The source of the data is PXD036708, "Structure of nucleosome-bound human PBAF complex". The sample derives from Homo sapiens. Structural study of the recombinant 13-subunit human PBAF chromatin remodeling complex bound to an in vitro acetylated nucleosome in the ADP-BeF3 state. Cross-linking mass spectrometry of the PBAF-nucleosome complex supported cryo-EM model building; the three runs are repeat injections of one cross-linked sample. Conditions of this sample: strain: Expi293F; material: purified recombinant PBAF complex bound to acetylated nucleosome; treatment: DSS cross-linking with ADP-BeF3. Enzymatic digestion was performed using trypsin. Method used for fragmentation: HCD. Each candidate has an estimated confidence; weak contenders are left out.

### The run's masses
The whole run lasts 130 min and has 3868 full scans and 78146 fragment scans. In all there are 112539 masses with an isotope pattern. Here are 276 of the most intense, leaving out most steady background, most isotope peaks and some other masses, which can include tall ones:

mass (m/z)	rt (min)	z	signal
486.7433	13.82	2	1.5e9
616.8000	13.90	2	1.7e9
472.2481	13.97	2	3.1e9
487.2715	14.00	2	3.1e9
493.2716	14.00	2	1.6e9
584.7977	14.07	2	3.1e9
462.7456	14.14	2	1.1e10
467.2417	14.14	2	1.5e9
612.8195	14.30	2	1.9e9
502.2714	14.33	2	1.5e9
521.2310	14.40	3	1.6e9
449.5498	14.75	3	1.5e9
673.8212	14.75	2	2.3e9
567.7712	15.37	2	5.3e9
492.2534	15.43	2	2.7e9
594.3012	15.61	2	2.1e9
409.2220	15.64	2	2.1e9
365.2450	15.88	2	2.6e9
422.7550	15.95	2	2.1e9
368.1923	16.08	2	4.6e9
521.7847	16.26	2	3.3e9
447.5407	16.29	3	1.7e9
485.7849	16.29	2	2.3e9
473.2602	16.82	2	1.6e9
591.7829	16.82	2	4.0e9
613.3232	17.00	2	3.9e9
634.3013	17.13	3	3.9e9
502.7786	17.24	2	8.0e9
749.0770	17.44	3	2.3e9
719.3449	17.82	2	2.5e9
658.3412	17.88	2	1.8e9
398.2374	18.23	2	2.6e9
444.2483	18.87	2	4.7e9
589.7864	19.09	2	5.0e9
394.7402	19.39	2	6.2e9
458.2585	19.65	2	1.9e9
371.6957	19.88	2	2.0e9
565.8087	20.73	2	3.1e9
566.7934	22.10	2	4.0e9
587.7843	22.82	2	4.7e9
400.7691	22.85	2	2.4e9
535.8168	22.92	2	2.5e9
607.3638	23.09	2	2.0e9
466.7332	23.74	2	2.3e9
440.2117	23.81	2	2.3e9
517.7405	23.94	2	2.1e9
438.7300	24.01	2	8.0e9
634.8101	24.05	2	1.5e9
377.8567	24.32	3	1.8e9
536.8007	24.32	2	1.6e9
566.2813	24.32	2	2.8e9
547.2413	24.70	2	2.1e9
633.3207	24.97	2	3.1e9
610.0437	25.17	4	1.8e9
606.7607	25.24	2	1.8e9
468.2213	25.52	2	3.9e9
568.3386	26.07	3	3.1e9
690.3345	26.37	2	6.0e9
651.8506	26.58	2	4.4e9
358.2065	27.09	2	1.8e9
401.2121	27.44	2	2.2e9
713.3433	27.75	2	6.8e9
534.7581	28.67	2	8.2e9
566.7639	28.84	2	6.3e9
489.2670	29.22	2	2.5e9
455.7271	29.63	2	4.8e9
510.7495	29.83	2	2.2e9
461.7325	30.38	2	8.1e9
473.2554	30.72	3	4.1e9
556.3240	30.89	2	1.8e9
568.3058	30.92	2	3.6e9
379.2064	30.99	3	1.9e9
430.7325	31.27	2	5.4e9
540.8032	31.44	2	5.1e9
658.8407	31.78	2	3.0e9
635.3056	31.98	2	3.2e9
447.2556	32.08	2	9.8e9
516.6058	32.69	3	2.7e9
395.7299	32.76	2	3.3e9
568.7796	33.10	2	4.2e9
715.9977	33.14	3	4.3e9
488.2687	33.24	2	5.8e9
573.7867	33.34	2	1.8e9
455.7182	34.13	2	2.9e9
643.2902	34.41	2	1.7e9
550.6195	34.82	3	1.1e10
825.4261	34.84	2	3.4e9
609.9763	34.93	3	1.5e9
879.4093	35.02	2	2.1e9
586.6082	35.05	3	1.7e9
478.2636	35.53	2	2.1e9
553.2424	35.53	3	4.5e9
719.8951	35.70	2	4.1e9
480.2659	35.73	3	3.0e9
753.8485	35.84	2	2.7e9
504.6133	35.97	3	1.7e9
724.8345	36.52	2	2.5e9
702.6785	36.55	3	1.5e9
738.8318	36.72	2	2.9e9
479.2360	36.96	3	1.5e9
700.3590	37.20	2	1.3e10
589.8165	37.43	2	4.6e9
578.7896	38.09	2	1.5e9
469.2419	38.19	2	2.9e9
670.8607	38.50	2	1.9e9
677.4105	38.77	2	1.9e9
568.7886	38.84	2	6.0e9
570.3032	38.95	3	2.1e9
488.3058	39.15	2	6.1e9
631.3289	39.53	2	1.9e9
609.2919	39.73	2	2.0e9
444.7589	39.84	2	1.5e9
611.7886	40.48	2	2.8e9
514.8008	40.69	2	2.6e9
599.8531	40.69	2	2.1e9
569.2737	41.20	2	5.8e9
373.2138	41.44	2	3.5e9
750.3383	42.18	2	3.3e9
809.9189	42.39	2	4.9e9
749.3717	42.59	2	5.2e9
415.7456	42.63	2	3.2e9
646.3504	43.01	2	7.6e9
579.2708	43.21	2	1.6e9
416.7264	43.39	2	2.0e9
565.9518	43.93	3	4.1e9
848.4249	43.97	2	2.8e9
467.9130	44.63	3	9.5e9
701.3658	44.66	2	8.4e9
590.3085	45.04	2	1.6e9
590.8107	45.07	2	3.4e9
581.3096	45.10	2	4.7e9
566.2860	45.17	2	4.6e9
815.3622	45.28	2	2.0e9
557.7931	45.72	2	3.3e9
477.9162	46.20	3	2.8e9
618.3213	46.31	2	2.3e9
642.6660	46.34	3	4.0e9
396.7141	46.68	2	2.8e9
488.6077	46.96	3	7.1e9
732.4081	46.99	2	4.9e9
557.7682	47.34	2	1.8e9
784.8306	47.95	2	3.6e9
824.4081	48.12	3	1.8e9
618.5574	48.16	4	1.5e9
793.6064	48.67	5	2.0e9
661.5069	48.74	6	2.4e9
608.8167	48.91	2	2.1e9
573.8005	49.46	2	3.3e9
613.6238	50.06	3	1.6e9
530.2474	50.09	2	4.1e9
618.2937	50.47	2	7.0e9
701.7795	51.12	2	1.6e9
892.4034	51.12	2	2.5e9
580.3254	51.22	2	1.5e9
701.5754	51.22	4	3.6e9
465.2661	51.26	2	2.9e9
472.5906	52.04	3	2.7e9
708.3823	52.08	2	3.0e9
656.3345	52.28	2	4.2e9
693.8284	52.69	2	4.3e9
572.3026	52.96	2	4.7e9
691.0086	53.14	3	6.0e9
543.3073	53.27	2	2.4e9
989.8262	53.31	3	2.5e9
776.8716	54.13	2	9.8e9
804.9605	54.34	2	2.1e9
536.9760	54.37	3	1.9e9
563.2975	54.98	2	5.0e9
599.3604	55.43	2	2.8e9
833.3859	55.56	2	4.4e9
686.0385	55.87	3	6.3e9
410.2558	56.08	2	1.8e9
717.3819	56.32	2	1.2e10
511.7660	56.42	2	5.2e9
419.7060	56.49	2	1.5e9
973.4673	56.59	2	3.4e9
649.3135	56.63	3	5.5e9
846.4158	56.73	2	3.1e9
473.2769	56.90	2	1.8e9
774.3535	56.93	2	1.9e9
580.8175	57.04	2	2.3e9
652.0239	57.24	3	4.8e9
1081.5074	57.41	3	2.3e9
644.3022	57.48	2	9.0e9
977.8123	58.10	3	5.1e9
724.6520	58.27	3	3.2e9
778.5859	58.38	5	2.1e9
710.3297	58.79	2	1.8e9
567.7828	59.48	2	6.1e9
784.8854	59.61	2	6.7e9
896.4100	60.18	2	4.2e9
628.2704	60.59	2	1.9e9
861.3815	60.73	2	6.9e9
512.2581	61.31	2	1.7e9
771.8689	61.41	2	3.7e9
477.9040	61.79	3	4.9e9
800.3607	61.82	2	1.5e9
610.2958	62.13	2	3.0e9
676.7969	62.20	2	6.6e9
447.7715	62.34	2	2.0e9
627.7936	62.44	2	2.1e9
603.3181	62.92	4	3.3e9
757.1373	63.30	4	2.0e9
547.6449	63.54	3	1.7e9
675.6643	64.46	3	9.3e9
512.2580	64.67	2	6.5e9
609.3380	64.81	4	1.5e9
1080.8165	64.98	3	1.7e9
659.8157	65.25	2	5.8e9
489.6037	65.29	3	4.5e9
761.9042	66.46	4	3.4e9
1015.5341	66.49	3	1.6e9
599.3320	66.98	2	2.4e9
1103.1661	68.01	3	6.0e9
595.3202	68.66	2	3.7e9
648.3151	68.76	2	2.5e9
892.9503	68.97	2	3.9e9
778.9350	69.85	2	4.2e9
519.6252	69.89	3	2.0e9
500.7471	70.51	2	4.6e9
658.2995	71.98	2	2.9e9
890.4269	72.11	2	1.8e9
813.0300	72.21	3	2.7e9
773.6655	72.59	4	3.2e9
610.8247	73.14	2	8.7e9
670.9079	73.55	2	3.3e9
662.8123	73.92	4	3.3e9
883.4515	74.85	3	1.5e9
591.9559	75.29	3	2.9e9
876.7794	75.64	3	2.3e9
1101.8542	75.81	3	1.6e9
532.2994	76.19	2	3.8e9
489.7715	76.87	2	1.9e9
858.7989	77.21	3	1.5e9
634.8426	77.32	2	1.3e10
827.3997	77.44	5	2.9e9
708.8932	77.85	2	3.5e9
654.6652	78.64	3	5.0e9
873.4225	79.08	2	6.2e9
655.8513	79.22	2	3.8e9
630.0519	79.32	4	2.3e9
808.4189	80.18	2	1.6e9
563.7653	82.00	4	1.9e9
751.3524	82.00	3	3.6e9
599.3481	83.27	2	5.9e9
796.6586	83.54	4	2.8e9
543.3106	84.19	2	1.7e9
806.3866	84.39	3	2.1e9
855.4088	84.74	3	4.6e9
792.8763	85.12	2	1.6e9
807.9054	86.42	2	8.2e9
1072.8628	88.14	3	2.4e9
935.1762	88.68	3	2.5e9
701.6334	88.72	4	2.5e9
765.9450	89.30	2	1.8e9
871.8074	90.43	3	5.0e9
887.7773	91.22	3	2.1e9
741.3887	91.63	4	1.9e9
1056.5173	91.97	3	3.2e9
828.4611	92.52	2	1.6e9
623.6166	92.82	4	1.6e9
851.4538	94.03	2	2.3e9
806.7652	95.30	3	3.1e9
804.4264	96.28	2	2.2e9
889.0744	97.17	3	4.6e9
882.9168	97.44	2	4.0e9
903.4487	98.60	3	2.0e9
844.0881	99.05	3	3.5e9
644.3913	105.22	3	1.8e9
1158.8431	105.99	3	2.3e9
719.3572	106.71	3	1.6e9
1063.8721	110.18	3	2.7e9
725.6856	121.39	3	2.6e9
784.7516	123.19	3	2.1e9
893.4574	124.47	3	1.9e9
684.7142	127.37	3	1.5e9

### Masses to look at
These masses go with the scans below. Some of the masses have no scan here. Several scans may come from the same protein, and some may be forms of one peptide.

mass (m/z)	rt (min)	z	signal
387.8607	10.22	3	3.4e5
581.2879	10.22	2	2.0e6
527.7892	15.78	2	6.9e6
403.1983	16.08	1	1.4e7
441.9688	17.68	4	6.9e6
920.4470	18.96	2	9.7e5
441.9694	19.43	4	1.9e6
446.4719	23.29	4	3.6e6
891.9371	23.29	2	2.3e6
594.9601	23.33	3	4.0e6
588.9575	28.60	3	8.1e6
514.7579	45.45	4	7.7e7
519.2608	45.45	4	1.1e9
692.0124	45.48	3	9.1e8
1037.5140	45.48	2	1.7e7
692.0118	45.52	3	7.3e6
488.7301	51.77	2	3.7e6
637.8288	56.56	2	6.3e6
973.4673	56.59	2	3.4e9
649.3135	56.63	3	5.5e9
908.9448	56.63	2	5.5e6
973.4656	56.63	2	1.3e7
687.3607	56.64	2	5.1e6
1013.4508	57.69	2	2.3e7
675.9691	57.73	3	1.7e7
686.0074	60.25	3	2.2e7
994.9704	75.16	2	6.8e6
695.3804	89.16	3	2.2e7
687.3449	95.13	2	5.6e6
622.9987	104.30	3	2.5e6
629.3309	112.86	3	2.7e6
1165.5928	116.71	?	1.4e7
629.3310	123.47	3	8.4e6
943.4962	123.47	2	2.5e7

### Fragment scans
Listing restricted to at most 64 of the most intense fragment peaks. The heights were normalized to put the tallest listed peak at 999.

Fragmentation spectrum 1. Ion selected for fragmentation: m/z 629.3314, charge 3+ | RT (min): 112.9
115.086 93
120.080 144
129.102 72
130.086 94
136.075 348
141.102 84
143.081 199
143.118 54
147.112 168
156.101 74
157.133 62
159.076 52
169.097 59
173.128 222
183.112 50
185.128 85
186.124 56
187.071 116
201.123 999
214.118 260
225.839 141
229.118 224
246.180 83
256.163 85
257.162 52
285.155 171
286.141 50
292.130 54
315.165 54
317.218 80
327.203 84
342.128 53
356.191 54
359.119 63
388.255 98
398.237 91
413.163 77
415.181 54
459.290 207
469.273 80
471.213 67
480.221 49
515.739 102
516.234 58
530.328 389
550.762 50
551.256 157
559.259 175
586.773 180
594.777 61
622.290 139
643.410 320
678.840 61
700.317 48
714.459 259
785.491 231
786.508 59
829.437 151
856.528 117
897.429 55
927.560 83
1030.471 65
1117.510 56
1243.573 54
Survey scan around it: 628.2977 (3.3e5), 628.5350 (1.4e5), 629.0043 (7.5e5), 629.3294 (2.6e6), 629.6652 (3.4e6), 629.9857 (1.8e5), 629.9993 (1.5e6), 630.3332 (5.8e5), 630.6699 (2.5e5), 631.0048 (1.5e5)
Potential peptides:
#1 DIGEGN(deam)LSTAAAAALAAAAVK	0.95
Annotation:
mz,ion
115.086,internal AA-CO
129.102,y1-H2O
130.086,y1-NH3
143.081,internal AA
147.112,y1
157.133,internal AL-CO
159.076,internal GE-CO
185.128,internal AL
187.071,internal GE
201.123,a2
214.118,internal AAA
229.118,b2
246.180,y2
256.163,internal AAL
285.155,internal AAAA
286.141,b3
315.165,internal TAAA
317.218,y3
327.203,internal AAAL
359.119,internal GEGN(deam)
388.255,y4
415.181,b4
459.290,y5
530.328,y6
643.410,y7
700.317,b7
714.459,y8
785.491,y9
829.437,y19++
856.528,y10
927.560,y11
1030.471,b11
1243.573,b14

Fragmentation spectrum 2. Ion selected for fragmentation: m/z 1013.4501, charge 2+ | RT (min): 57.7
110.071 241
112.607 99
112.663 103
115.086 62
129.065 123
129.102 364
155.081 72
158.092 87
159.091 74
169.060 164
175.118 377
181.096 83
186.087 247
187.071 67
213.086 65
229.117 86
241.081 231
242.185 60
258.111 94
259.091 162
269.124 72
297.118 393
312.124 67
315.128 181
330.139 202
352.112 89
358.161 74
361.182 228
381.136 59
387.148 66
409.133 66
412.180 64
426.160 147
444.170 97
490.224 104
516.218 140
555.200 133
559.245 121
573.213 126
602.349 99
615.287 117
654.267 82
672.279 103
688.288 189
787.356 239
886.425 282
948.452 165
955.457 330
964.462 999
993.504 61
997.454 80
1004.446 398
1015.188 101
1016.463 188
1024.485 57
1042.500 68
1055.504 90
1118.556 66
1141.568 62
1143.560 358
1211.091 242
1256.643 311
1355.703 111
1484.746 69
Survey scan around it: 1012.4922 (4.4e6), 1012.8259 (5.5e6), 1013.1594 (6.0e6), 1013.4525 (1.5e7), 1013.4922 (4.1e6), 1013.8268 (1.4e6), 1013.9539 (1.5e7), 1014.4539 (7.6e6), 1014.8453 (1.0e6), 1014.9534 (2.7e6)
Potential peptides:
#1 EGQEEVLKEVVES(ph)EGER	0.99
Annotation:
mz,ion
158.092,y1-NH3
169.060,b2-H2O
175.118,y1
186.087,internal GQ
187.071,b2
229.117,internal EV
241.081,internal EE-H2O
242.185,internal LK
259.091,internal EE
297.118,b3-H2O
315.128,b3
358.161,internal EEV
361.182,y3
387.148,internal QEE
426.160,b4-H2O
444.170,b4
490.224,y4
555.200,b5-H2O
559.245,y5-H3PO4
573.213,b5
654.267,b6-H2O
672.279,b6
688.288,y6-H3PO4
787.356,y7-H3PO4
886.425,y8-H3PO4
964.462,precursor-H3PO4++
1004.446,precursor-H2O++
1024.485,b9-H2O
1042.500,b9
1141.568,b10
1143.560,y10-H3PO4
1256.643,y11-H3PO4
1355.703,y12-H3PO4
1484.746,y13-H3PO4

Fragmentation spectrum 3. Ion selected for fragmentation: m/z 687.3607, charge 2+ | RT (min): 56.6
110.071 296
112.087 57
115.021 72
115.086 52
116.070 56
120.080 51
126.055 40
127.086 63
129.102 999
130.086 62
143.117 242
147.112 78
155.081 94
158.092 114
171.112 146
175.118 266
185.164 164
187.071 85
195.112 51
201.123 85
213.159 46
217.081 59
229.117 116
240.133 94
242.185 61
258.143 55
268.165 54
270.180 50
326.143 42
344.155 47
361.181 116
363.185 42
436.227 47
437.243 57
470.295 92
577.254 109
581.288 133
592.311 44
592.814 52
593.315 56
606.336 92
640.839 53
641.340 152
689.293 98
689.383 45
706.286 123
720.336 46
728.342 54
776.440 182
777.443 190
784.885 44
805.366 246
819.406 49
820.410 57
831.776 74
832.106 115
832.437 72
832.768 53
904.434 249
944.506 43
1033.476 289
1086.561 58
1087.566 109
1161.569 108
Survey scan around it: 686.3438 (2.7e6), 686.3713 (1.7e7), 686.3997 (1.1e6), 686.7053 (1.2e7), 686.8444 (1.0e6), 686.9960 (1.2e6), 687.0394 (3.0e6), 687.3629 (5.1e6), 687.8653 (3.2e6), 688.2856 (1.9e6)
Potential peptides:
#1 VLKEVVESEGER	0.99
Annotation:
mz,ion
112.087,imm(R-NH3)
158.092,y1-NH3
175.118,y1
185.164,a2
213.159,b2
344.155,y3-NH3
361.181,y3
470.295,b4
577.254,y5
581.288,y10++
805.366,y7
904.434,y8
1033.476,y9
1161.569,y10

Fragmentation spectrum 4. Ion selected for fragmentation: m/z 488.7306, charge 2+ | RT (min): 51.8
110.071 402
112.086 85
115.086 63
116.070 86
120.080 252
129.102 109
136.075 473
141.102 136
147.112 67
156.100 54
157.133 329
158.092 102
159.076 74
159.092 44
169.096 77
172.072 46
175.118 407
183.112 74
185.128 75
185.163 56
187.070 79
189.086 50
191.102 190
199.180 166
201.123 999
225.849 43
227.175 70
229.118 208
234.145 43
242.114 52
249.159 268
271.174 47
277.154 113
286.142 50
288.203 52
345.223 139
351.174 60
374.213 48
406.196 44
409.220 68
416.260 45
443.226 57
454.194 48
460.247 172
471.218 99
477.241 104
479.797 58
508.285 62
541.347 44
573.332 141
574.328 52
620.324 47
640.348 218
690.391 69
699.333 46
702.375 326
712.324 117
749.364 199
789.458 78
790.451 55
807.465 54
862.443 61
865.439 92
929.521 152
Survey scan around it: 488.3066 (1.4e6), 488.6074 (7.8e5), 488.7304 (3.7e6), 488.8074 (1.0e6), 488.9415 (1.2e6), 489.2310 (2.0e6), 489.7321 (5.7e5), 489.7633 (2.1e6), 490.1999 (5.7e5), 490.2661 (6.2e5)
Potential peptides:
#1 DIGEGNLSTA	0.55
Annotation:
mz,ion
191.102,y2
201.123,a2
229.118,b2
286.142,b3
454.194,b5-H2O
699.333,b7

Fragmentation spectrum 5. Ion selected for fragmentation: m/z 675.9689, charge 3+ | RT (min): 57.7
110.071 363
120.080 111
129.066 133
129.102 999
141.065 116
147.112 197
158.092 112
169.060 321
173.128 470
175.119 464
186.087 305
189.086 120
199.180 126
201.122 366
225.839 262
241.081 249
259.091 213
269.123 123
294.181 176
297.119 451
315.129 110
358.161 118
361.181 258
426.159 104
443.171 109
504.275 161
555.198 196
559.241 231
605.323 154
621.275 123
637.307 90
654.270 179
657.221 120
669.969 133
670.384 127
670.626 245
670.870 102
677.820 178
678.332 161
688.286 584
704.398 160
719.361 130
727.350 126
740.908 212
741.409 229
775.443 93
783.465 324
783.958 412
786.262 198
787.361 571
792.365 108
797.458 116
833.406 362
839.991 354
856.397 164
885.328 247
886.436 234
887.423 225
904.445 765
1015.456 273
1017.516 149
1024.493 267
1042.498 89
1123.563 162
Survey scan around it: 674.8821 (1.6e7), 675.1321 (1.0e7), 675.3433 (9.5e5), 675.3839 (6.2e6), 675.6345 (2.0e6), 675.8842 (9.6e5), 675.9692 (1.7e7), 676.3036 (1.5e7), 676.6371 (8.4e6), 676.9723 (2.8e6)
The same neutral mass as scan 2, at another charge and at about the same time. Recurring here: scan 2's b3, b9, y1 and y3.
Potential peptides:
#1 EGQEEVLKEVVES(ph)EGER	0.98
Annotation:
mz,ion
158.092,y1-NH3
169.060,b2-H2O
175.119,y1
297.119,b3-H2O
315.129,b3
358.161,internal EEV
361.181,y3
426.159,b4-H2O
443.171,y7++
555.198,b5-H2O
559.241,y5-H3PO4
621.275,y10++
654.270,b6-H2O
657.221,y5
669.969,precursor-H2O+++
677.820,y11++
688.286,y6-H3PO4
727.350,y12++
786.262,y6
787.361,y7-H3PO4
856.397,y14++
885.328,y7
886.436,y8-H3PO4
1015.456,y9-H3PO4
1024.493,b9-H2O
1042.498,b9
1123.563,b10-H2O

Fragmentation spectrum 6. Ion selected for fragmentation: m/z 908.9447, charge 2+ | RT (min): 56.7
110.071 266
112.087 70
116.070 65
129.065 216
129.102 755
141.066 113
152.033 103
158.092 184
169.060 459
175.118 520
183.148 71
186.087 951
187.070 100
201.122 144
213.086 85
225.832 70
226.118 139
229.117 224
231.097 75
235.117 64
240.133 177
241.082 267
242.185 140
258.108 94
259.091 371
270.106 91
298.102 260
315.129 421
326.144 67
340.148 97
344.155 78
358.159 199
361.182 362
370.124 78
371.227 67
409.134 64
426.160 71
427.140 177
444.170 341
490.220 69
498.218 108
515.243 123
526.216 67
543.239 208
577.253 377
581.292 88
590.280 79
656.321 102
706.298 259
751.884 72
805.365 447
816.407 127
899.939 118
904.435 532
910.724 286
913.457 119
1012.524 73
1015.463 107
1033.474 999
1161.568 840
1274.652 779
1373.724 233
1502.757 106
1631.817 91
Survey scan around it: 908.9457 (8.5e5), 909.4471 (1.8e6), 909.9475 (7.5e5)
Against scan 3, the neutral mass is about 443.17 Da heavier. The peaks in common include scan 3's y1, y3, y5, y7, y8, y9, y10 and y10++. Moved by the same mass: that scan's b2 to 656.321 (b6 here), b4 to 913.457 (b8 here).
Potential peptides:
#1 GQEEVLKEVVESEGER	0.99
Annotation:
mz,ion
112.087,imm(R-NH3)
158.092,a2
169.060,b2-NH3
175.118,y1
186.087,b2
187.070,internal EG
201.122,internal EV-CO
229.117,internal EV
231.097,internal EE-CO
241.082,internal EE-H2O
242.185,internal LK
258.108,internal QE
259.091,internal EE
298.102,b3-NH3
315.129,b3
340.148,internal EEV-H2O
344.155,y3-NH3
358.159,internal EEV
361.182,y3
371.227,internal LKE
426.160,b4-H2O
427.140,b4-NH3
444.170,b4
490.220,y4
515.243,a5
526.216,b5-NH3
543.239,b5
577.253,y5
581.292,y10++
656.321,b6
706.298,y6
751.884,y13++
805.365,y7
816.407,y14++
899.939,precursor-H2O++
904.435,y8
913.457,b8
1012.524,b9
1015.463,y9-H2O
1033.474,y9
1161.568,y10
1274.652,y11
1373.724,y12
1502.757,y13
1631.817,y14

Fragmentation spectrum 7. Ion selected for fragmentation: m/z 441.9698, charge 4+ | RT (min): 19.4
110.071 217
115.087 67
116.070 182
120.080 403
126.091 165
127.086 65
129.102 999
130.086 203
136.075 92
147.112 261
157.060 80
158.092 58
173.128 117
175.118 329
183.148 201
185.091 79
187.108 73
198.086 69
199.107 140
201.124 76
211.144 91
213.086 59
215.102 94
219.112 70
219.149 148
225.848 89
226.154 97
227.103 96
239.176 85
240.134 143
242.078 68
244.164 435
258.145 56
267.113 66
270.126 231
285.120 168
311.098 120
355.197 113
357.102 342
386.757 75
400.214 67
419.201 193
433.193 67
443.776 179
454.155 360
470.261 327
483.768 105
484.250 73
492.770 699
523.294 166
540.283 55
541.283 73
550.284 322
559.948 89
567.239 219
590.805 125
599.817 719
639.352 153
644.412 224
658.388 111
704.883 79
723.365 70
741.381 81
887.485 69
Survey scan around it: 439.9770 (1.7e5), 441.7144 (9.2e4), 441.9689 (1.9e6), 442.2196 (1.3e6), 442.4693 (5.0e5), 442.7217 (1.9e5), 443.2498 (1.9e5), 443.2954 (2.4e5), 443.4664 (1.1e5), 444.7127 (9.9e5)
Potential peptides:
#1 SD(-h2o)GDPIVDPEKEKEPK	0.40
#2 S(-h2o)DGDPIVDPEKEKEPK	0.25
#3 SDGD(-h2o)PIVDPEKEKEPK	0.25
Localization is not certain.
Annotation (top candidate):
mz,ion
129.102,y1-H2O
130.086,y1-NH3
147.112,y1
157.060,a2
183.148,internal PI-CO
185.091,internal DP-CO
187.108,y3++
199.107,internal PE-CO
211.144,internal PI
213.086,internal DP
215.102,internal VD
226.154,y2-H2O
227.103,internal PE
240.134,internal EK-H2O
242.078,b3
244.164,y2
258.145,internal EK
355.197,y3-H2O
357.102,b4
400.214,y10+++
454.155,b5
470.261,y12+++
483.768,y8-H2O++
484.250,y8-NH3++
492.770,y8++
541.283,y9-H2O++
550.284,y9++
559.948,y15+++
567.239,b6
590.805,y10-H2O++
599.817,y10++
704.883,y12++
887.485,y7

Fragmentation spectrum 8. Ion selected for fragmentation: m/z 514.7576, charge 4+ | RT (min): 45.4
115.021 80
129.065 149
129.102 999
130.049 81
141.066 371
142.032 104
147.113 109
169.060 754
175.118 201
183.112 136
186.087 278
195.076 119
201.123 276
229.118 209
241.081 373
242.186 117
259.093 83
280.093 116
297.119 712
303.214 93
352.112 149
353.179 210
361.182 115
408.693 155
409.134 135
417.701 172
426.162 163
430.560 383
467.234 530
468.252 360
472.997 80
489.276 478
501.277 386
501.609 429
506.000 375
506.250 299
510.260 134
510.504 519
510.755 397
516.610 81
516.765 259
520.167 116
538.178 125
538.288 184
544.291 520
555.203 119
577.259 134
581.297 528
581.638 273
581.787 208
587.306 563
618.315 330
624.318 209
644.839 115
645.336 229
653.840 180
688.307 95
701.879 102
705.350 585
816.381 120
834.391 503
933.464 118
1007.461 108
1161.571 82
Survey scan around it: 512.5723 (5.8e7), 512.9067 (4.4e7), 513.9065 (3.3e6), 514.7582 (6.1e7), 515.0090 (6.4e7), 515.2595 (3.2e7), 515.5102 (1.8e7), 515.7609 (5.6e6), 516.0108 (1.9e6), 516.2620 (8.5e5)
Potential peptides:
#1 (pyro)-EGQEEVLKEVVESEGERK	0.70
Annotation:
mz,ion
129.102,y1-H2O
141.066,a2
147.113,y1
169.060,b2
186.087,internal GQ
201.123,internal EV-CO
229.118,internal EV
241.081,internal EE-H2O
242.186,internal LK
259.093,internal EE
280.093,b3-NH3
297.119,b3
303.214,y2
353.179,y6++
408.693,y7-H2O++
409.134,b4-NH3
417.701,y7++
426.162,b4
430.560,y11+++
467.234,y8++
468.252,y12+++
489.276,y4
501.277,y13+++
501.609,y13+++ isotope
510.260,precursor-H2O++++
510.504,precursor-NH3++++
510.755,precursor-NH3++++ isotope
516.765,y9++
538.178,b5-NH3
544.291,y14+++
555.203,b5
587.306,y15+++
618.315,y5
645.336,y11++
701.879,y12++
705.350,y6
816.381,y7-H2O
834.391,y7
933.464,y8
1007.461,b9-NH3
1161.571,y10

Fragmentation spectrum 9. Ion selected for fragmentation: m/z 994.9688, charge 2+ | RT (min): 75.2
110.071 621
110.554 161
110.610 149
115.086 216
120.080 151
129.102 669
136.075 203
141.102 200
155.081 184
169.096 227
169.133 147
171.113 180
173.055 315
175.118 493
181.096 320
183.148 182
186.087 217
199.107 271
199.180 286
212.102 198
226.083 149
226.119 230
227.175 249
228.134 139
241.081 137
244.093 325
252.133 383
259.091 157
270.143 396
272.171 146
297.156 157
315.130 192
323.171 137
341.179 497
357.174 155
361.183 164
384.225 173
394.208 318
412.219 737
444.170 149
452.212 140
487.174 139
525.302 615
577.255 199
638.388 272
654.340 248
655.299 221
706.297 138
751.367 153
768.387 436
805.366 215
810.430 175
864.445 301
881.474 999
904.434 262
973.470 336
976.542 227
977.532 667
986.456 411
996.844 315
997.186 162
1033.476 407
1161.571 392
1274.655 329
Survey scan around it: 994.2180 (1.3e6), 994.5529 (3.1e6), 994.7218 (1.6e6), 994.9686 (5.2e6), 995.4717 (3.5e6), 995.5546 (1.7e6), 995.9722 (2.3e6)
Compared with scan 6, this peptide measures about 172.05 Da heavier. The peaks in common include scan 6's y3, y5, y6, y7, y8, y9, y10 and y11. Moved by the same mass: that scan's b3 to 487.174 (b4 here).
Potential peptides:
#1 (carb)-EGQEEVLKEVVESEGER	0.65
Annotation:
mz,ion
173.055,b1
175.118,y1
361.183,y3
487.174,b4
577.255,y5
706.297,y6
805.366,y7
904.434,y8
986.456,precursor-NH3++
1033.476,y9
1161.571,y10
1274.655,y11

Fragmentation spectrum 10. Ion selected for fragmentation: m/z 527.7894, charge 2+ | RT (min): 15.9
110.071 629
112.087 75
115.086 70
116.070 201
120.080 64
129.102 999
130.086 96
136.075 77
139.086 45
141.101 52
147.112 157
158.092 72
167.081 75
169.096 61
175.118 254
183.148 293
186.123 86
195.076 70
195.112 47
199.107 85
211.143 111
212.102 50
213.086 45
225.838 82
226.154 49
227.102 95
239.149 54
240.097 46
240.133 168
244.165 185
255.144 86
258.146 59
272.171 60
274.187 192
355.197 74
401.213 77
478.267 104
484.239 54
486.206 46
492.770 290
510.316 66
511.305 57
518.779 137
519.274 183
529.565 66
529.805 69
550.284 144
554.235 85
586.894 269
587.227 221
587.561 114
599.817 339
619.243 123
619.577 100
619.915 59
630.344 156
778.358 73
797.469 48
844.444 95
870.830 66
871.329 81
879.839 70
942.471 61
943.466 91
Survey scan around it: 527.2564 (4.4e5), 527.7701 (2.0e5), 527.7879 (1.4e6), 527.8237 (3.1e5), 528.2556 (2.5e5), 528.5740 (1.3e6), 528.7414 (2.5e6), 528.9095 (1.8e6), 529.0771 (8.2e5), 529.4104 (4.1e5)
Potential peptides:
#1 PIVDPEKEK	0.50
Annotation:
mz,ion
129.102,y1-H2O
130.086,y1-NH3
147.112,y1
183.148,a2
211.143,b2
258.146,y2-H2O
518.779,precursor-H2O++
519.274,precursor-NH3++
630.344,y5
844.444,y7

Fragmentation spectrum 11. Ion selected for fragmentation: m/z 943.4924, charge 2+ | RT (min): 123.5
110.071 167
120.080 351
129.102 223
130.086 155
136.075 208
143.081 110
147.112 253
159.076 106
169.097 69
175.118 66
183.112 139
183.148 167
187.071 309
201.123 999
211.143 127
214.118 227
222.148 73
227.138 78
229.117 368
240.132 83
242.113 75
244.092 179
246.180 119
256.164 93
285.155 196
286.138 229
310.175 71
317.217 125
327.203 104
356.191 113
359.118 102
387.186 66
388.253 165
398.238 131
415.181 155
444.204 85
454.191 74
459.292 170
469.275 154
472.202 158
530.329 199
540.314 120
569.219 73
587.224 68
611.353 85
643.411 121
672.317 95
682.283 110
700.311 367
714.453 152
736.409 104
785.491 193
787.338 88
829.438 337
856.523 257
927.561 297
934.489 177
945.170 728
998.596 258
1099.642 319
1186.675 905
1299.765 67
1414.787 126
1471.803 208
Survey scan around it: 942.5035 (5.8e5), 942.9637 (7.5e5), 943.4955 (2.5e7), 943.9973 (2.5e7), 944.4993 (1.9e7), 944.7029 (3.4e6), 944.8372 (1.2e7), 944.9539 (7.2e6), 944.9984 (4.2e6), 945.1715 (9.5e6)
Same neutral mass as scan 1, at another charge, but 11 min later. Shared peaks include scan 1's y5, y6, y7, y8, y9, y10, y11 and y19++.
Potential peptides:
#1 DIGEGN(deam)LSTAAAAALAAAAVK	0.99
Annotation:
mz,ion
129.102,y1-H2O
130.086,y1-NH3
143.081,internal AA
147.112,y1
159.076,internal GE-CO
187.071,internal GE
201.123,a2
214.118,internal AAA
229.117,b2
244.092,internal GEG
246.180,y2
256.164,internal AAL
285.155,internal AAAA
286.138,b3
317.217,y3
327.203,internal AAAL
359.118,internal GEGN(deam)
387.186,a4
388.253,y4
415.181,b4
444.204,a5
454.191,b5-H2O
459.292,y5
472.202,b5
530.329,y6
569.219,b6-H2O
587.224,b6
643.411,y7
672.317,a7
700.311,b7
714.453,y8
736.409,y17++
785.491,y9
787.338,b8
829.438,y19++
856.523,y10
927.561,y11
934.489,precursor-H2O++
998.596,y12
1099.642,y13
1186.675,y14
1299.765,y15
1414.787,y16
1471.803,y17

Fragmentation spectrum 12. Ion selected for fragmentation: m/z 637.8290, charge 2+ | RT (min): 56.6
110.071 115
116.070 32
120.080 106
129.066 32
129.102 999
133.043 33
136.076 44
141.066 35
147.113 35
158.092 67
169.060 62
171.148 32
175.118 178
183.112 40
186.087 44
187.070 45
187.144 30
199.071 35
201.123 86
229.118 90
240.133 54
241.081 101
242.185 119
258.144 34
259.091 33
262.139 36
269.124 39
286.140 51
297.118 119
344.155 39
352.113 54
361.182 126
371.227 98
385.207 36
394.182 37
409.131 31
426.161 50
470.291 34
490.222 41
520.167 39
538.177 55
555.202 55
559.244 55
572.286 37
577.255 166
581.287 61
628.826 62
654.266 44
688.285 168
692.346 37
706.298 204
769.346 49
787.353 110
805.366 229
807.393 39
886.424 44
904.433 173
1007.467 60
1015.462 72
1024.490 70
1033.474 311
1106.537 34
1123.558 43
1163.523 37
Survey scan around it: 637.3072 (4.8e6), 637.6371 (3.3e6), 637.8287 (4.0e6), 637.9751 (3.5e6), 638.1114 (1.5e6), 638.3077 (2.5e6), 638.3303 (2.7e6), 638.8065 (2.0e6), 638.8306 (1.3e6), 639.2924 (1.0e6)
Relative to scan 3, this peptide measures about 99.06 Da lighter. Recurring here: that scan's y1, y3, y5, y7, y8, y9 and y10++. Moved by the same mass: scan 3's b4 to 371.227 (b3 here).
Potential peptides:
#1 LKEVVESEGER	0.99
Annotation:
mz,ion
158.092,y1-NH3
169.060,internal EG-H2O
175.118,y1
187.070,internal EG
201.123,internal EV-CO
229.118,internal EV
240.133,internal KE-H2O
242.185,b2
258.144,internal KE
344.155,y3-NH3
361.182,y3
371.227,b3
394.182,y7-H2O++
470.291,b4
490.222,y4
559.244,y5-H2O
572.286,y10-H2O++
577.255,y5
581.287,y10++
628.826,precursor-H2O++
688.285,y6-H2O
706.298,y6
787.353,y7-H2O
805.366,y7
886.424,y8-H2O
904.433,y8
1015.462,y9-H2O
1033.474,y9

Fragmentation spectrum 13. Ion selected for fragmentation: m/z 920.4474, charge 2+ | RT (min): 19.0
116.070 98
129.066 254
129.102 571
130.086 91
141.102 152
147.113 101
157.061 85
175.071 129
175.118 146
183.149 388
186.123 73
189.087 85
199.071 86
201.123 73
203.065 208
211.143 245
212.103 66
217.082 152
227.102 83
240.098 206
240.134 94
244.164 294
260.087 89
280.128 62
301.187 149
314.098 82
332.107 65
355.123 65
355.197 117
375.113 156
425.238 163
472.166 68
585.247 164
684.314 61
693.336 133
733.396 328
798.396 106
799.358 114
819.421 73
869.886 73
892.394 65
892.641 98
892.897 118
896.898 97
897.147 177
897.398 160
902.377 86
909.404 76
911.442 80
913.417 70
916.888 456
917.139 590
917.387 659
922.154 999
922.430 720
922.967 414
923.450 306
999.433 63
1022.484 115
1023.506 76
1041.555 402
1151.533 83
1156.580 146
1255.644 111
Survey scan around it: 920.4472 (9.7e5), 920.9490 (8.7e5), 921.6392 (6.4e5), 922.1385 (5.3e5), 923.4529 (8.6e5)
Potential peptides:
#1 SDGDPIVDPEKEK(cam)EPK	0.30
#2 SDGDPIVDPEK(cam)EKEPK	0.25
#3 SDGDPIVDPEKE(cam)KEPK	0.10
#4 SDGDPIVDPE(cam)KEKEPK	0.05
Localization is not certain.
Annotation (top candidate):
mz,ion
129.102,y1-H2O
130.086,y1-NH3
147.113,y1
175.071,a2
203.065,b2
244.164,y2
260.087,b3
355.197,y3-H2O
375.113,b4
425.238,internal DPIV
472.166,b5
585.247,b6
684.314,b7
733.396,y12++
798.396,internal PEKEK(cam)E
819.421,y14++
911.442,precursor-H2O++
1041.555,y8
1156.580,y9
1255.644,y10

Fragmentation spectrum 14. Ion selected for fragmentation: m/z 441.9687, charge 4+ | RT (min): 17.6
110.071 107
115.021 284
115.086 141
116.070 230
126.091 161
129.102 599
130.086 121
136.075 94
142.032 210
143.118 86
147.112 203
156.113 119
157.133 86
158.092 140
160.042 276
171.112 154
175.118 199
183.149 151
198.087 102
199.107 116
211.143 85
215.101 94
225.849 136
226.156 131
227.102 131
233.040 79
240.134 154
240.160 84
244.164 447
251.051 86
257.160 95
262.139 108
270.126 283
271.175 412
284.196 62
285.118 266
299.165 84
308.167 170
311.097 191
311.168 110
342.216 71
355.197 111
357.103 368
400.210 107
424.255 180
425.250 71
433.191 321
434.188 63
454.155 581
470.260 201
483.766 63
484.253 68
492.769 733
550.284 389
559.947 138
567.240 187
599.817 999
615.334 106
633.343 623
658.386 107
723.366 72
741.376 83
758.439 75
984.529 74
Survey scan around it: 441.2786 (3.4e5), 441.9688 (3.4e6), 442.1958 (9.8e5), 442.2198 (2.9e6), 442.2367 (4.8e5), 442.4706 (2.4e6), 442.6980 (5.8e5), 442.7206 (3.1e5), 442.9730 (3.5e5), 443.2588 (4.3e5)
Potential peptides:
#1 SD(-h2o)GDPIVDPEKEKEPK	0.30
#2 SDGD(-h2o)PIVDPEKEKEPK	0.30
#3 S(-h2o)DGDPIVDPEKEKEPK	0.25
Localization is not certain.
Annotation (top candidate):
mz,ion
129.102,y1-H2O
130.086,y1-NH3
147.112,y1
226.156,y2-H2O
244.164,y2
355.197,y3-H2O
357.103,b4
400.210,y10+++
454.155,b5
470.260,y12+++
483.766,y8-H2O++
484.253,y8-NH3++
492.769,y8++
550.284,y9++
559.947,y15+++
567.240,b6
599.817,y10++
741.376,internal PEKEKE
758.439,y6
984.529,y8

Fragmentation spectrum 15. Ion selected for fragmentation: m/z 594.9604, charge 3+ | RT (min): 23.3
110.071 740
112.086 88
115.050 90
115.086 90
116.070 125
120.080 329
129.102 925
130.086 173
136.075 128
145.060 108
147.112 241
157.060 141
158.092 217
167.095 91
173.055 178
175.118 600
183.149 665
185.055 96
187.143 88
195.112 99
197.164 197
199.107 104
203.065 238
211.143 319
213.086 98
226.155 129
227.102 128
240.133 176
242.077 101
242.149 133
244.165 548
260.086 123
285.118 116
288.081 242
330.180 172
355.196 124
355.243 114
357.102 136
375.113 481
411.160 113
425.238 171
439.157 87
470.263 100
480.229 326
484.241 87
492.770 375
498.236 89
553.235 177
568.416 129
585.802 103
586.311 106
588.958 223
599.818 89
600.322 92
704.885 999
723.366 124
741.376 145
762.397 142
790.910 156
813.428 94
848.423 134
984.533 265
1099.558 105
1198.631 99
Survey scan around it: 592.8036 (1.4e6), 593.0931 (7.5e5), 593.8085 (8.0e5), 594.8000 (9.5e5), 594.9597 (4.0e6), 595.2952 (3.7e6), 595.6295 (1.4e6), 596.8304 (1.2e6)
Potential peptides:
#1 SDGDPIVDPEKEKEPK	0.99
Annotation:
mz,ion
129.102,y1-H2O
130.086,y1-NH3
147.112,y1
185.055,b2-H2O
203.065,b2
226.155,y2-H2O
242.077,b3-H2O
242.149,y4-H2O++
244.165,y2
260.086,b3
288.081,internal DGD
355.196,y3-H2O
357.102,b4-H2O
375.113,b4
425.238,internal DPIV
484.241,internal PEKE
492.770,y8++
588.958,precursor-H2O+++
599.818,y10++
600.322,y10++ isotope
704.885,y12++
741.376,internal PEKEKE
762.397,y13++
790.910,y14++
848.423,y15++
984.533,y8
1099.558,y9
1198.631,y10

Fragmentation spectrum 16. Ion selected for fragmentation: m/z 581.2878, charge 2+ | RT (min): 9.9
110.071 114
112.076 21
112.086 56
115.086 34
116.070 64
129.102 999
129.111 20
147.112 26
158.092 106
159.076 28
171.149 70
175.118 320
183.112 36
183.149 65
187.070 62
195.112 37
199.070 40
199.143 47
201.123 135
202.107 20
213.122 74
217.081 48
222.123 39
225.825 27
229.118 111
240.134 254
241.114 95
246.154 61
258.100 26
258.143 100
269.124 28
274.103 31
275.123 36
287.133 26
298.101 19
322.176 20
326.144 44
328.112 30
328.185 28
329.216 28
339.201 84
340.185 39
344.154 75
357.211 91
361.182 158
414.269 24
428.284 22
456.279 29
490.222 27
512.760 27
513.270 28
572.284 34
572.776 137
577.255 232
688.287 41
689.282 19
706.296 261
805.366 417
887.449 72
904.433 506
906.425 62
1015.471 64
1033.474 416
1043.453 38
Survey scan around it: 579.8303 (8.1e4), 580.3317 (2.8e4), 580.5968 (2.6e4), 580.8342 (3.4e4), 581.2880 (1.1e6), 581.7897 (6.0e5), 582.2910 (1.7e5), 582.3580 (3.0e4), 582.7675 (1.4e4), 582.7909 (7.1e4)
Against scan 12, this peptide measures about 113.08 Da lighter. The peaks in common include that scan's y1, y3, y4, y5, y6, y7, y8 and y9. Moved by the same mass: scan 12's b3 to 258.143 (b2 here), b4 to 357.211 (b3 here).
Potential peptides:
#1 KEVVESEGER	0.99
Annotation:
mz,ion
112.086,imm(R-NH3)
129.111,imm(R)
158.092,y1-NH3
159.076,internal EG-CO
171.149,internal VV-CO
175.118,y1
187.070,internal EG
199.070,internal ES-H2O
199.143,internal VV
201.123,internal EV-CO
217.081,internal ES
229.118,internal EV
240.134,b2-H2O
241.114,b2-NH3
258.143,b2
274.103,internal SEG
287.133,y2-NH3
328.185,internal EVV
329.216,a3
339.201,b3-H2O
340.185,b3-NH3
344.154,y3-NH3
357.211,b3
361.182,y3
428.284,a4
456.279,b4
490.222,y4
572.284,precursor-H2O++
572.776,precursor-NH3++
577.255,y5
688.287,y6-H2O
706.296,y6
805.366,y7
904.433,y8
1015.471,y9-H2O
1033.474,y9

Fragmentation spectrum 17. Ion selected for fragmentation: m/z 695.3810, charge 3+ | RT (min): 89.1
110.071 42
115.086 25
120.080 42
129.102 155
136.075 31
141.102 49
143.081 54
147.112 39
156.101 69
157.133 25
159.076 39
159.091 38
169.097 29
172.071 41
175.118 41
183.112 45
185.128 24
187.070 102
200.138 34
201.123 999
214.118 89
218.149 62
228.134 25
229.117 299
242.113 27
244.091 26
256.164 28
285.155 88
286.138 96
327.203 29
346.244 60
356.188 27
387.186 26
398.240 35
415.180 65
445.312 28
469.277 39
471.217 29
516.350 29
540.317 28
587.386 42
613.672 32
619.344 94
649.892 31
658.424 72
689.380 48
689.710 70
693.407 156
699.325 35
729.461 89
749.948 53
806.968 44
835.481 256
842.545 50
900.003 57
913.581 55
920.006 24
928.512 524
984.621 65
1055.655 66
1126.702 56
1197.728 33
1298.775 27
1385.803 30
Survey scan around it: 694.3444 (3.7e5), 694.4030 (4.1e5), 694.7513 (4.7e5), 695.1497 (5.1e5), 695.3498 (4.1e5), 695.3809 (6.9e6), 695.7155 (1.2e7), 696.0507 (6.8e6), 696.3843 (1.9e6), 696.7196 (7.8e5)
Against scan 1, the neutral mass is about 198.15 Da heavier. The peaks in common include that scan's b2, b3, b4 and y1. Shifted by that mass, divided by the ion's charge: that scan's y19++ to 928.512 (y21++ here).
Potential peptides:
#1 DIGEGNLSTAAAAALAAAAVKAK	0.99
Annotation:
mz,ion
115.086,internal AA-CO
129.102,y1-H2O
143.081,internal AA
147.112,y1
157.133,internal AL-CO
159.076,internal GE-CO
172.071,internal GN
185.128,internal AL
187.070,internal GE
200.138,y2-H2O
201.123,a2
214.118,internal AAA
218.149,y2
228.134,internal NL
229.117,b2
244.091,internal GEG
256.164,internal AAL
285.155,internal GNL
286.138,b3
327.203,internal AAAL
346.244,y3
387.186,a4
415.180,b4
445.312,y4
516.350,y5
587.386,y6
619.344,y21+++
649.892,y15++
658.424,y7
689.380,precursor-H2O+++
689.710,precursor-NH3+++
693.407,y16++
699.325,b7
729.461,y8
749.948,y17++
806.968,y18++
835.481,y19++
842.545,y9
900.003,y20++
913.581,y10
920.006,y21-NH3++
928.512,y21++
984.621,y11
1055.655,y12
1126.702,y13
1197.728,y14
1298.775,y15
1385.803,y16

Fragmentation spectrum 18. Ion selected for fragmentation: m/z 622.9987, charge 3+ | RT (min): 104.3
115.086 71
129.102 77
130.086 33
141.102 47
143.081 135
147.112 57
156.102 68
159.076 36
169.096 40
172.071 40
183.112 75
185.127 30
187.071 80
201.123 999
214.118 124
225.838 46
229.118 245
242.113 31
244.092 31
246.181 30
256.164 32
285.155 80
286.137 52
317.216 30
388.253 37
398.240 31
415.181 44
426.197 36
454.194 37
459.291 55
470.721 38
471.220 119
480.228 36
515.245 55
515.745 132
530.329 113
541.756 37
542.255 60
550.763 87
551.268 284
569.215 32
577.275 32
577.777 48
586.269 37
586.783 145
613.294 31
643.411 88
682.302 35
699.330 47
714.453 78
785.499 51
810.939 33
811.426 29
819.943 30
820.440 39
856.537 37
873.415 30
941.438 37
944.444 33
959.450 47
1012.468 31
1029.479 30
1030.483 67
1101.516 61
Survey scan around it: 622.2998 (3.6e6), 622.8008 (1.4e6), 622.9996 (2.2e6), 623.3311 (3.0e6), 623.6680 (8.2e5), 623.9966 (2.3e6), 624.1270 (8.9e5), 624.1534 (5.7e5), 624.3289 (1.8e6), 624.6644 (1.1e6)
Potential peptides: unidentified

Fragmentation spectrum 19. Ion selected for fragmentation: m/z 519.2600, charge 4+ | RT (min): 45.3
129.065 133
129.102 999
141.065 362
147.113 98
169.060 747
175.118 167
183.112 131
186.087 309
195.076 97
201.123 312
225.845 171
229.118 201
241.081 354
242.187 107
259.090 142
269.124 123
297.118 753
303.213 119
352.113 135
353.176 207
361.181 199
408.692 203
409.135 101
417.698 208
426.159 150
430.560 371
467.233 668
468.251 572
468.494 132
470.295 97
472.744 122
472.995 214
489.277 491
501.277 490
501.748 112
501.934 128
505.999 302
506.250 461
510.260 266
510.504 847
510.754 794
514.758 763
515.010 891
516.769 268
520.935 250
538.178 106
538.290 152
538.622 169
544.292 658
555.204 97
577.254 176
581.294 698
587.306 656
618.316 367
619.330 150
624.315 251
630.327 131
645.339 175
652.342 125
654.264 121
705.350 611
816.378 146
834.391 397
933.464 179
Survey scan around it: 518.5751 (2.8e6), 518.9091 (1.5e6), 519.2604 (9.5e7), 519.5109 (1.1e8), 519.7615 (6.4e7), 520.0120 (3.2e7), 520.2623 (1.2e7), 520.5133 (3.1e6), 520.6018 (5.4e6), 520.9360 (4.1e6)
Relative to scan 5, the neutral mass is about 48.13 Da heavier. Moved by the same mass, divided by the ion's charge: that scan's y5 to 705.350 (y6 here), y6 to 834.391 (y7 here), y7 to 933.464 (y8 here), y7++ to 467.233 (y8++ here), y10++ to 645.339 (y11++ here).
Potential peptides:
#1 EGQEEVLKEVVESEGERK	0.99
Annotation:
mz,ion
129.102,y1-H2O
147.113,y1
169.060,b2-H2O
186.087,internal GQ
201.123,internal EV-CO
229.118,internal EV
241.081,internal EE-H2O
242.187,internal LK
259.090,internal EE
297.118,b3-H2O
303.213,y2
353.176,y6++
408.692,y7-H2O++
417.698,y7++
426.159,b4-H2O
430.560,y11+++
467.233,y8++
468.251,y12+++
470.295,internal EVLK
472.744,y16++++
472.995,y16++++ isotope
489.277,y4
501.277,y13+++
514.758,precursor-H2O++++
515.010,precursor-NH3++++
516.769,y9++
544.292,y14+++
555.204,b5-H2O
581.294,y10++
587.306,y15+++
618.316,y5
645.339,y11++
654.264,b6-H2O
705.350,y6
816.378,y7-H2O
834.391,y7
933.464,y8

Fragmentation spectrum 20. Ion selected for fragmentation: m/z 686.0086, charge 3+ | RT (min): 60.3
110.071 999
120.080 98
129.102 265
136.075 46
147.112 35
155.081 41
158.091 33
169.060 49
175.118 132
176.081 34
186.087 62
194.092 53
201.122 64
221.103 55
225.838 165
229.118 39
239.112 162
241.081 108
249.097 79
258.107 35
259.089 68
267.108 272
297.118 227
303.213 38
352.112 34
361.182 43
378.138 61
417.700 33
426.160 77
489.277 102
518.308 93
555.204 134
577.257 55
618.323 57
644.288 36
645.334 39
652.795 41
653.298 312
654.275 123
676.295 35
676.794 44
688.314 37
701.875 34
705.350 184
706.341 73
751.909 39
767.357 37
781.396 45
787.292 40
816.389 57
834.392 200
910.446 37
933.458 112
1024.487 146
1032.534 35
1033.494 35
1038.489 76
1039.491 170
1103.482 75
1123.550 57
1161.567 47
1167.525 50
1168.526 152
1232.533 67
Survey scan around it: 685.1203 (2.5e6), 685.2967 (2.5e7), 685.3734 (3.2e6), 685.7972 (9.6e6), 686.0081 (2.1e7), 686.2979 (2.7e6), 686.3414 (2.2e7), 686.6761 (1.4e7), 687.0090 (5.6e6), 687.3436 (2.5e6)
Relative to scan 19, the neutral mass is about 18.01 Da lighter. The peaks in common include that scan's y2, y4, y5, y6, y7, y7++, y8 and y11++.
Potential peptides:
#1 (pyro)-EGQEEVLKEVVESEGERK	0.75
Annotation:
mz,ion
129.102,y1-H2O
147.112,y1
169.060,b2
297.118,b3
303.213,y2
417.700,y7++
426.160,b4
489.277,y4
555.204,b5
618.323,y5
645.334,y11++
654.275,b6
688.314,y6-NH3
701.875,y12++
705.350,y6
767.357,b7
816.389,y7-H2O
834.392,y7
933.458,y8
1024.487,b9
1032.534,y9
1123.550,b10
1161.567,y10

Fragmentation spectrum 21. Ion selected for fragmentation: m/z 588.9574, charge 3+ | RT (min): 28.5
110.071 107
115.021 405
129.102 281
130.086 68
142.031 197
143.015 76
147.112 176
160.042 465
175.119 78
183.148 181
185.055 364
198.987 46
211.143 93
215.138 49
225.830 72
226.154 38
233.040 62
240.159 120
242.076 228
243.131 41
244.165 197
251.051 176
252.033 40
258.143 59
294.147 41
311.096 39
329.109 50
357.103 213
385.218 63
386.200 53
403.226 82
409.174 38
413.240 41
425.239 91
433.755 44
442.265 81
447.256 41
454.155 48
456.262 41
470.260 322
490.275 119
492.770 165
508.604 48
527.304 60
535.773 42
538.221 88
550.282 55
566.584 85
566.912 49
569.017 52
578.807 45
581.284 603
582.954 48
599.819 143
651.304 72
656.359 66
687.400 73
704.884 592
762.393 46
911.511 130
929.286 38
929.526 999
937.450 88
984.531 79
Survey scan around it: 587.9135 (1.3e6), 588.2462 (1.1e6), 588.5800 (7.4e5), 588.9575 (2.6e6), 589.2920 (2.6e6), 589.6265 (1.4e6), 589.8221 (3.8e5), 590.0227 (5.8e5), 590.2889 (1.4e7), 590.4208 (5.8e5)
Compared with scan 15, the neutral mass is about 18.01 Da lighter. Shared peaks include scan 15's y1, y2, y8, y8++, y10++, y12++ and y13++. Shifted by that mass: scan 15's b2 to 185.055, b3 to 242.076, b4 to 357.103.
Potential peptides:
#1 SD(-h2o)GDPIVDPEKEKEPK	0.50
#2 S(-h2o)DGDPIVDPEKEKEPK	0.35
Localization is not certain.
Annotation (top candidate):
mz,ion
129.102,y1-H2O
130.086,y1-NH3
147.112,y1
185.055,b2
226.154,y2-H2O
242.076,b3
244.165,y2
329.109,a4
357.103,b4
425.239,internal DPIV
454.155,b5
492.770,y8++
508.604,y13+++
550.282,y9++
582.954,precursor-H2O+++
599.819,y10++
656.359,y11++
704.884,y12++
762.393,y13++
984.531,y8

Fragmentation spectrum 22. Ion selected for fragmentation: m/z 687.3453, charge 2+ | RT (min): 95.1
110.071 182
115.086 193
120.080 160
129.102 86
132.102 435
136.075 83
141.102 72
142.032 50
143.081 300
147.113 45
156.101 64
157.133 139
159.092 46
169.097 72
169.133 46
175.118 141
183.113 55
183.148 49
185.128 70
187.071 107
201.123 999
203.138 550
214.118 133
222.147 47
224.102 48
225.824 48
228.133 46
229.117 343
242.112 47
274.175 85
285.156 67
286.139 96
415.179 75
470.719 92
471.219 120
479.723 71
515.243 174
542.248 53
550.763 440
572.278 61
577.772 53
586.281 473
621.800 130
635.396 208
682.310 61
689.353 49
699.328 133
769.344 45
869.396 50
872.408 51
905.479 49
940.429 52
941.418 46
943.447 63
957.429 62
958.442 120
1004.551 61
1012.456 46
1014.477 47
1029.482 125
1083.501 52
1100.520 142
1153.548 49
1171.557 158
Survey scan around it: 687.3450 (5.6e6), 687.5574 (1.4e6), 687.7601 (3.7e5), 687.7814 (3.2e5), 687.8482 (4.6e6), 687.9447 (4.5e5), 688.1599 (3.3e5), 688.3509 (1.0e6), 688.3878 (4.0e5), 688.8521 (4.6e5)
Against scan 17, this peptide measures about 710.45 Da lighter. Recurring here: scan 17's b2, b3, b4 and b7. Shifted by that mass: that scan's y9 to 132.102 (y1 here), y10 to 203.138 (y2 here), y11 to 274.175 (y3 here).
Potential peptides:
#1 DIGEGNLSTAAAAAL	0.99
Annotation:
mz,ion
115.086,internal AA-CO
132.102,y1
143.081,internal AA
185.128,y2-H2O
187.071,internal GE
201.123,a2
203.138,y2
214.118,internal AAA
228.133,internal NL
229.117,b2
274.175,y3
285.156,internal GNL
286.139,b3
415.179,b4
699.328,b7
869.396,b9-H2O
940.429,b10-H2O
941.418,b10-NH3
958.442,b10
1012.456,b11-NH3
1029.482,b11
1083.501,b12-NH3
1100.520,b12
1153.548,b13-H2O
1171.557,b13

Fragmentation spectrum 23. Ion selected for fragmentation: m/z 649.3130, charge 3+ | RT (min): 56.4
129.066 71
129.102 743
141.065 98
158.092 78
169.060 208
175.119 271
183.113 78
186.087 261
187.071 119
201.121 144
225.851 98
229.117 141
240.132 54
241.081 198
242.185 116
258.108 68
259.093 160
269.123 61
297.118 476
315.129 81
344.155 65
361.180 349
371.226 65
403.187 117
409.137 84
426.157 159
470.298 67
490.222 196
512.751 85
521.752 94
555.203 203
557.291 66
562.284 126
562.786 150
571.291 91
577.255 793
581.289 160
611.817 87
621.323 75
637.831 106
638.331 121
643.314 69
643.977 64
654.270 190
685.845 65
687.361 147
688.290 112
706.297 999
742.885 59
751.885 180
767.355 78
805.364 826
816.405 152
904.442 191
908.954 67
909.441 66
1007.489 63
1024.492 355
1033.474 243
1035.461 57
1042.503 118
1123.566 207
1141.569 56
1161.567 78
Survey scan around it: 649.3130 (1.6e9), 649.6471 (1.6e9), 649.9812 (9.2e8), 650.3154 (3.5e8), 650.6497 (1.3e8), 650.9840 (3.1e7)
Compared with scan 5, this peptide measures about 79.97 Da lighter. Shared peaks include scan 5's b3, b9, y1 and y3. Moved by the same mass, divided by the ion's charge: scan 5's y5 to 577.255, y6 to 706.297, y7 to 805.364, y7++ to 403.187, y10++ to 581.289.
Potential peptides:
#1 EGQEEVLKEVVESEGER	0.99
Annotation:
mz,ion
158.092,y1-NH3
169.060,b2-H2O
175.119,y1
186.087,internal GQ
187.071,b2
201.121,internal EV-CO
229.117,internal EV
241.081,internal EE-H2O
242.185,internal LK
258.108,internal QE
259.093,internal EE
297.118,b3-H2O
315.129,b3
344.155,y3-NH3
361.180,y3
371.226,internal LKE
403.187,y7++
426.157,b4-H2O
470.298,internal EVLK
490.222,y4
512.751,b9-H2O++
521.752,b9++
555.203,b5-H2O
562.284,b10-H2O++
562.786,b10-H2O++ isotope
571.291,b10++
577.255,y5
581.289,y10++
611.817,b11-H2O++
637.831,y11++
638.331,y11++ isotope
643.314,precursor-H2O+++
654.270,b6-H2O
687.361,y12++
688.290,y6-H2O
706.297,y6
742.885,y13-H2O++
751.885,y13++
767.355,b7-H2O
805.364,y7
816.405,y14++
904.442,y8
908.954,y16++
1024.492,b9-H2O
1033.474,y9
1042.503,b9
1123.566,b10-H2O
1141.569,b10
1161.567,y10

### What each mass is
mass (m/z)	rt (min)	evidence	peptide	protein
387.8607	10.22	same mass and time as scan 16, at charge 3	KEVVESEGER	SMARCC2
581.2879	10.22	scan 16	KEVVESEGER	SMARCC2
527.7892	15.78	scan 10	PIVDPEKEK (uncertain)	SMARCC2, if the peptide is right
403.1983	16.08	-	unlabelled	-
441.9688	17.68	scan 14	SD(-h2o)GDPIVDPEKEKEPK (site uncertain)	SMARCC2
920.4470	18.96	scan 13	SDGDPIVDPEKEK(cam)EPK (only a guess)	SMARCC2, if the peptide is right
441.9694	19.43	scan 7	SD(-h2o)GDPIVDPEKEKEPK (site uncertain)	SMARCC2
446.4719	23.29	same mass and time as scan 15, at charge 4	SDGDPIVDPEKEKEPK	SMARCC2
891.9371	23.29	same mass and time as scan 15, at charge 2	SDGDPIVDPEKEKEPK	SMARCC2
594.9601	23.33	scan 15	SDGDPIVDPEKEKEPK	SMARCC2
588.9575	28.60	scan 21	SD(-h2o)GDPIVDPEKEKEPK (site uncertain)	SMARCC2
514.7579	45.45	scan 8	(pyro)-EGQEEVLKEVVESEGERK (uncertain)	SMARCC2, if the peptide is right
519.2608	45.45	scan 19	EGQEEVLKEVVESEGERK	SMARCC2
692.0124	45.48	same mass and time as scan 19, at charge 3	EGQEEVLKEVVESEGERK	SMARCC2
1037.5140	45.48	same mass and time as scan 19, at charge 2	EGQEEVLKEVVESEGERK	SMARCC2
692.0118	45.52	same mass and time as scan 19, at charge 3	EGQEEVLKEVVESEGERK	SMARCC2
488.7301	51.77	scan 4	DIGEGNLSTA (uncertain)	SMARCC2, if the peptide is right
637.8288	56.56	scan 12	LKEVVESEGER	SMARCC2
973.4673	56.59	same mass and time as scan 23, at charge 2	EGQEEVLKEVVESEGER	SMARCC2
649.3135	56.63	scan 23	EGQEEVLKEVVESEGER	SMARCC2
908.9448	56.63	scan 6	GQEEVLKEVVESEGER	SMARCC2
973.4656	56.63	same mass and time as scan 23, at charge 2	EGQEEVLKEVVESEGER	SMARCC2
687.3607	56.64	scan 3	VLKEVVESEGER	SMARCC2
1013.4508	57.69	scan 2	EGQEEVLKEVVES(ph)EGER	SMARCC2
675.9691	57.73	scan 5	EGQEEVLKEVVES(ph)EGER	SMARCC2
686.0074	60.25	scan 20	(pyro)-EGQEEVLKEVVESEGERK (uncertain)	SMARCC2, if the peptide is right
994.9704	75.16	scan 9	(carb)-EGQEEVLKEVVESEGER (uncertain)	SMARCC2, if the peptide is right
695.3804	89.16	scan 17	DIGEGNLSTAAAAALAAAAVKAK	SMARCC2
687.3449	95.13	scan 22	DIGEGNLSTAAAAAL	SMARCC2
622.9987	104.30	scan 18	unlabelled	-
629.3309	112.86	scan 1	DIGEGN(deam)LSTAAAAALAAAAVK	SMARCC2
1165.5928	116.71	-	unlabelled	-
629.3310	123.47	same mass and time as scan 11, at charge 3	DIGEGN(deam)LSTAAAAALAAAAVK	SMARCC2
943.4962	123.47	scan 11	DIGEGN(deam)LSTAAAAALAAAAVK	SMARCC2

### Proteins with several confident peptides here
- Scans 1, 2, 3, 5, 6, 7, 11, 12, 14, 15, 16, 17, 19, 21, 22 and 23: 10 peptides of SWI/SNF complex subunit SMARCC2 (SMARCC2, Q8TAQ2). These scans cover residues 813-846 and 852-874 of its 1214 residues. Scans 4, 8, 9, 10, 13 and 20 may belong here too.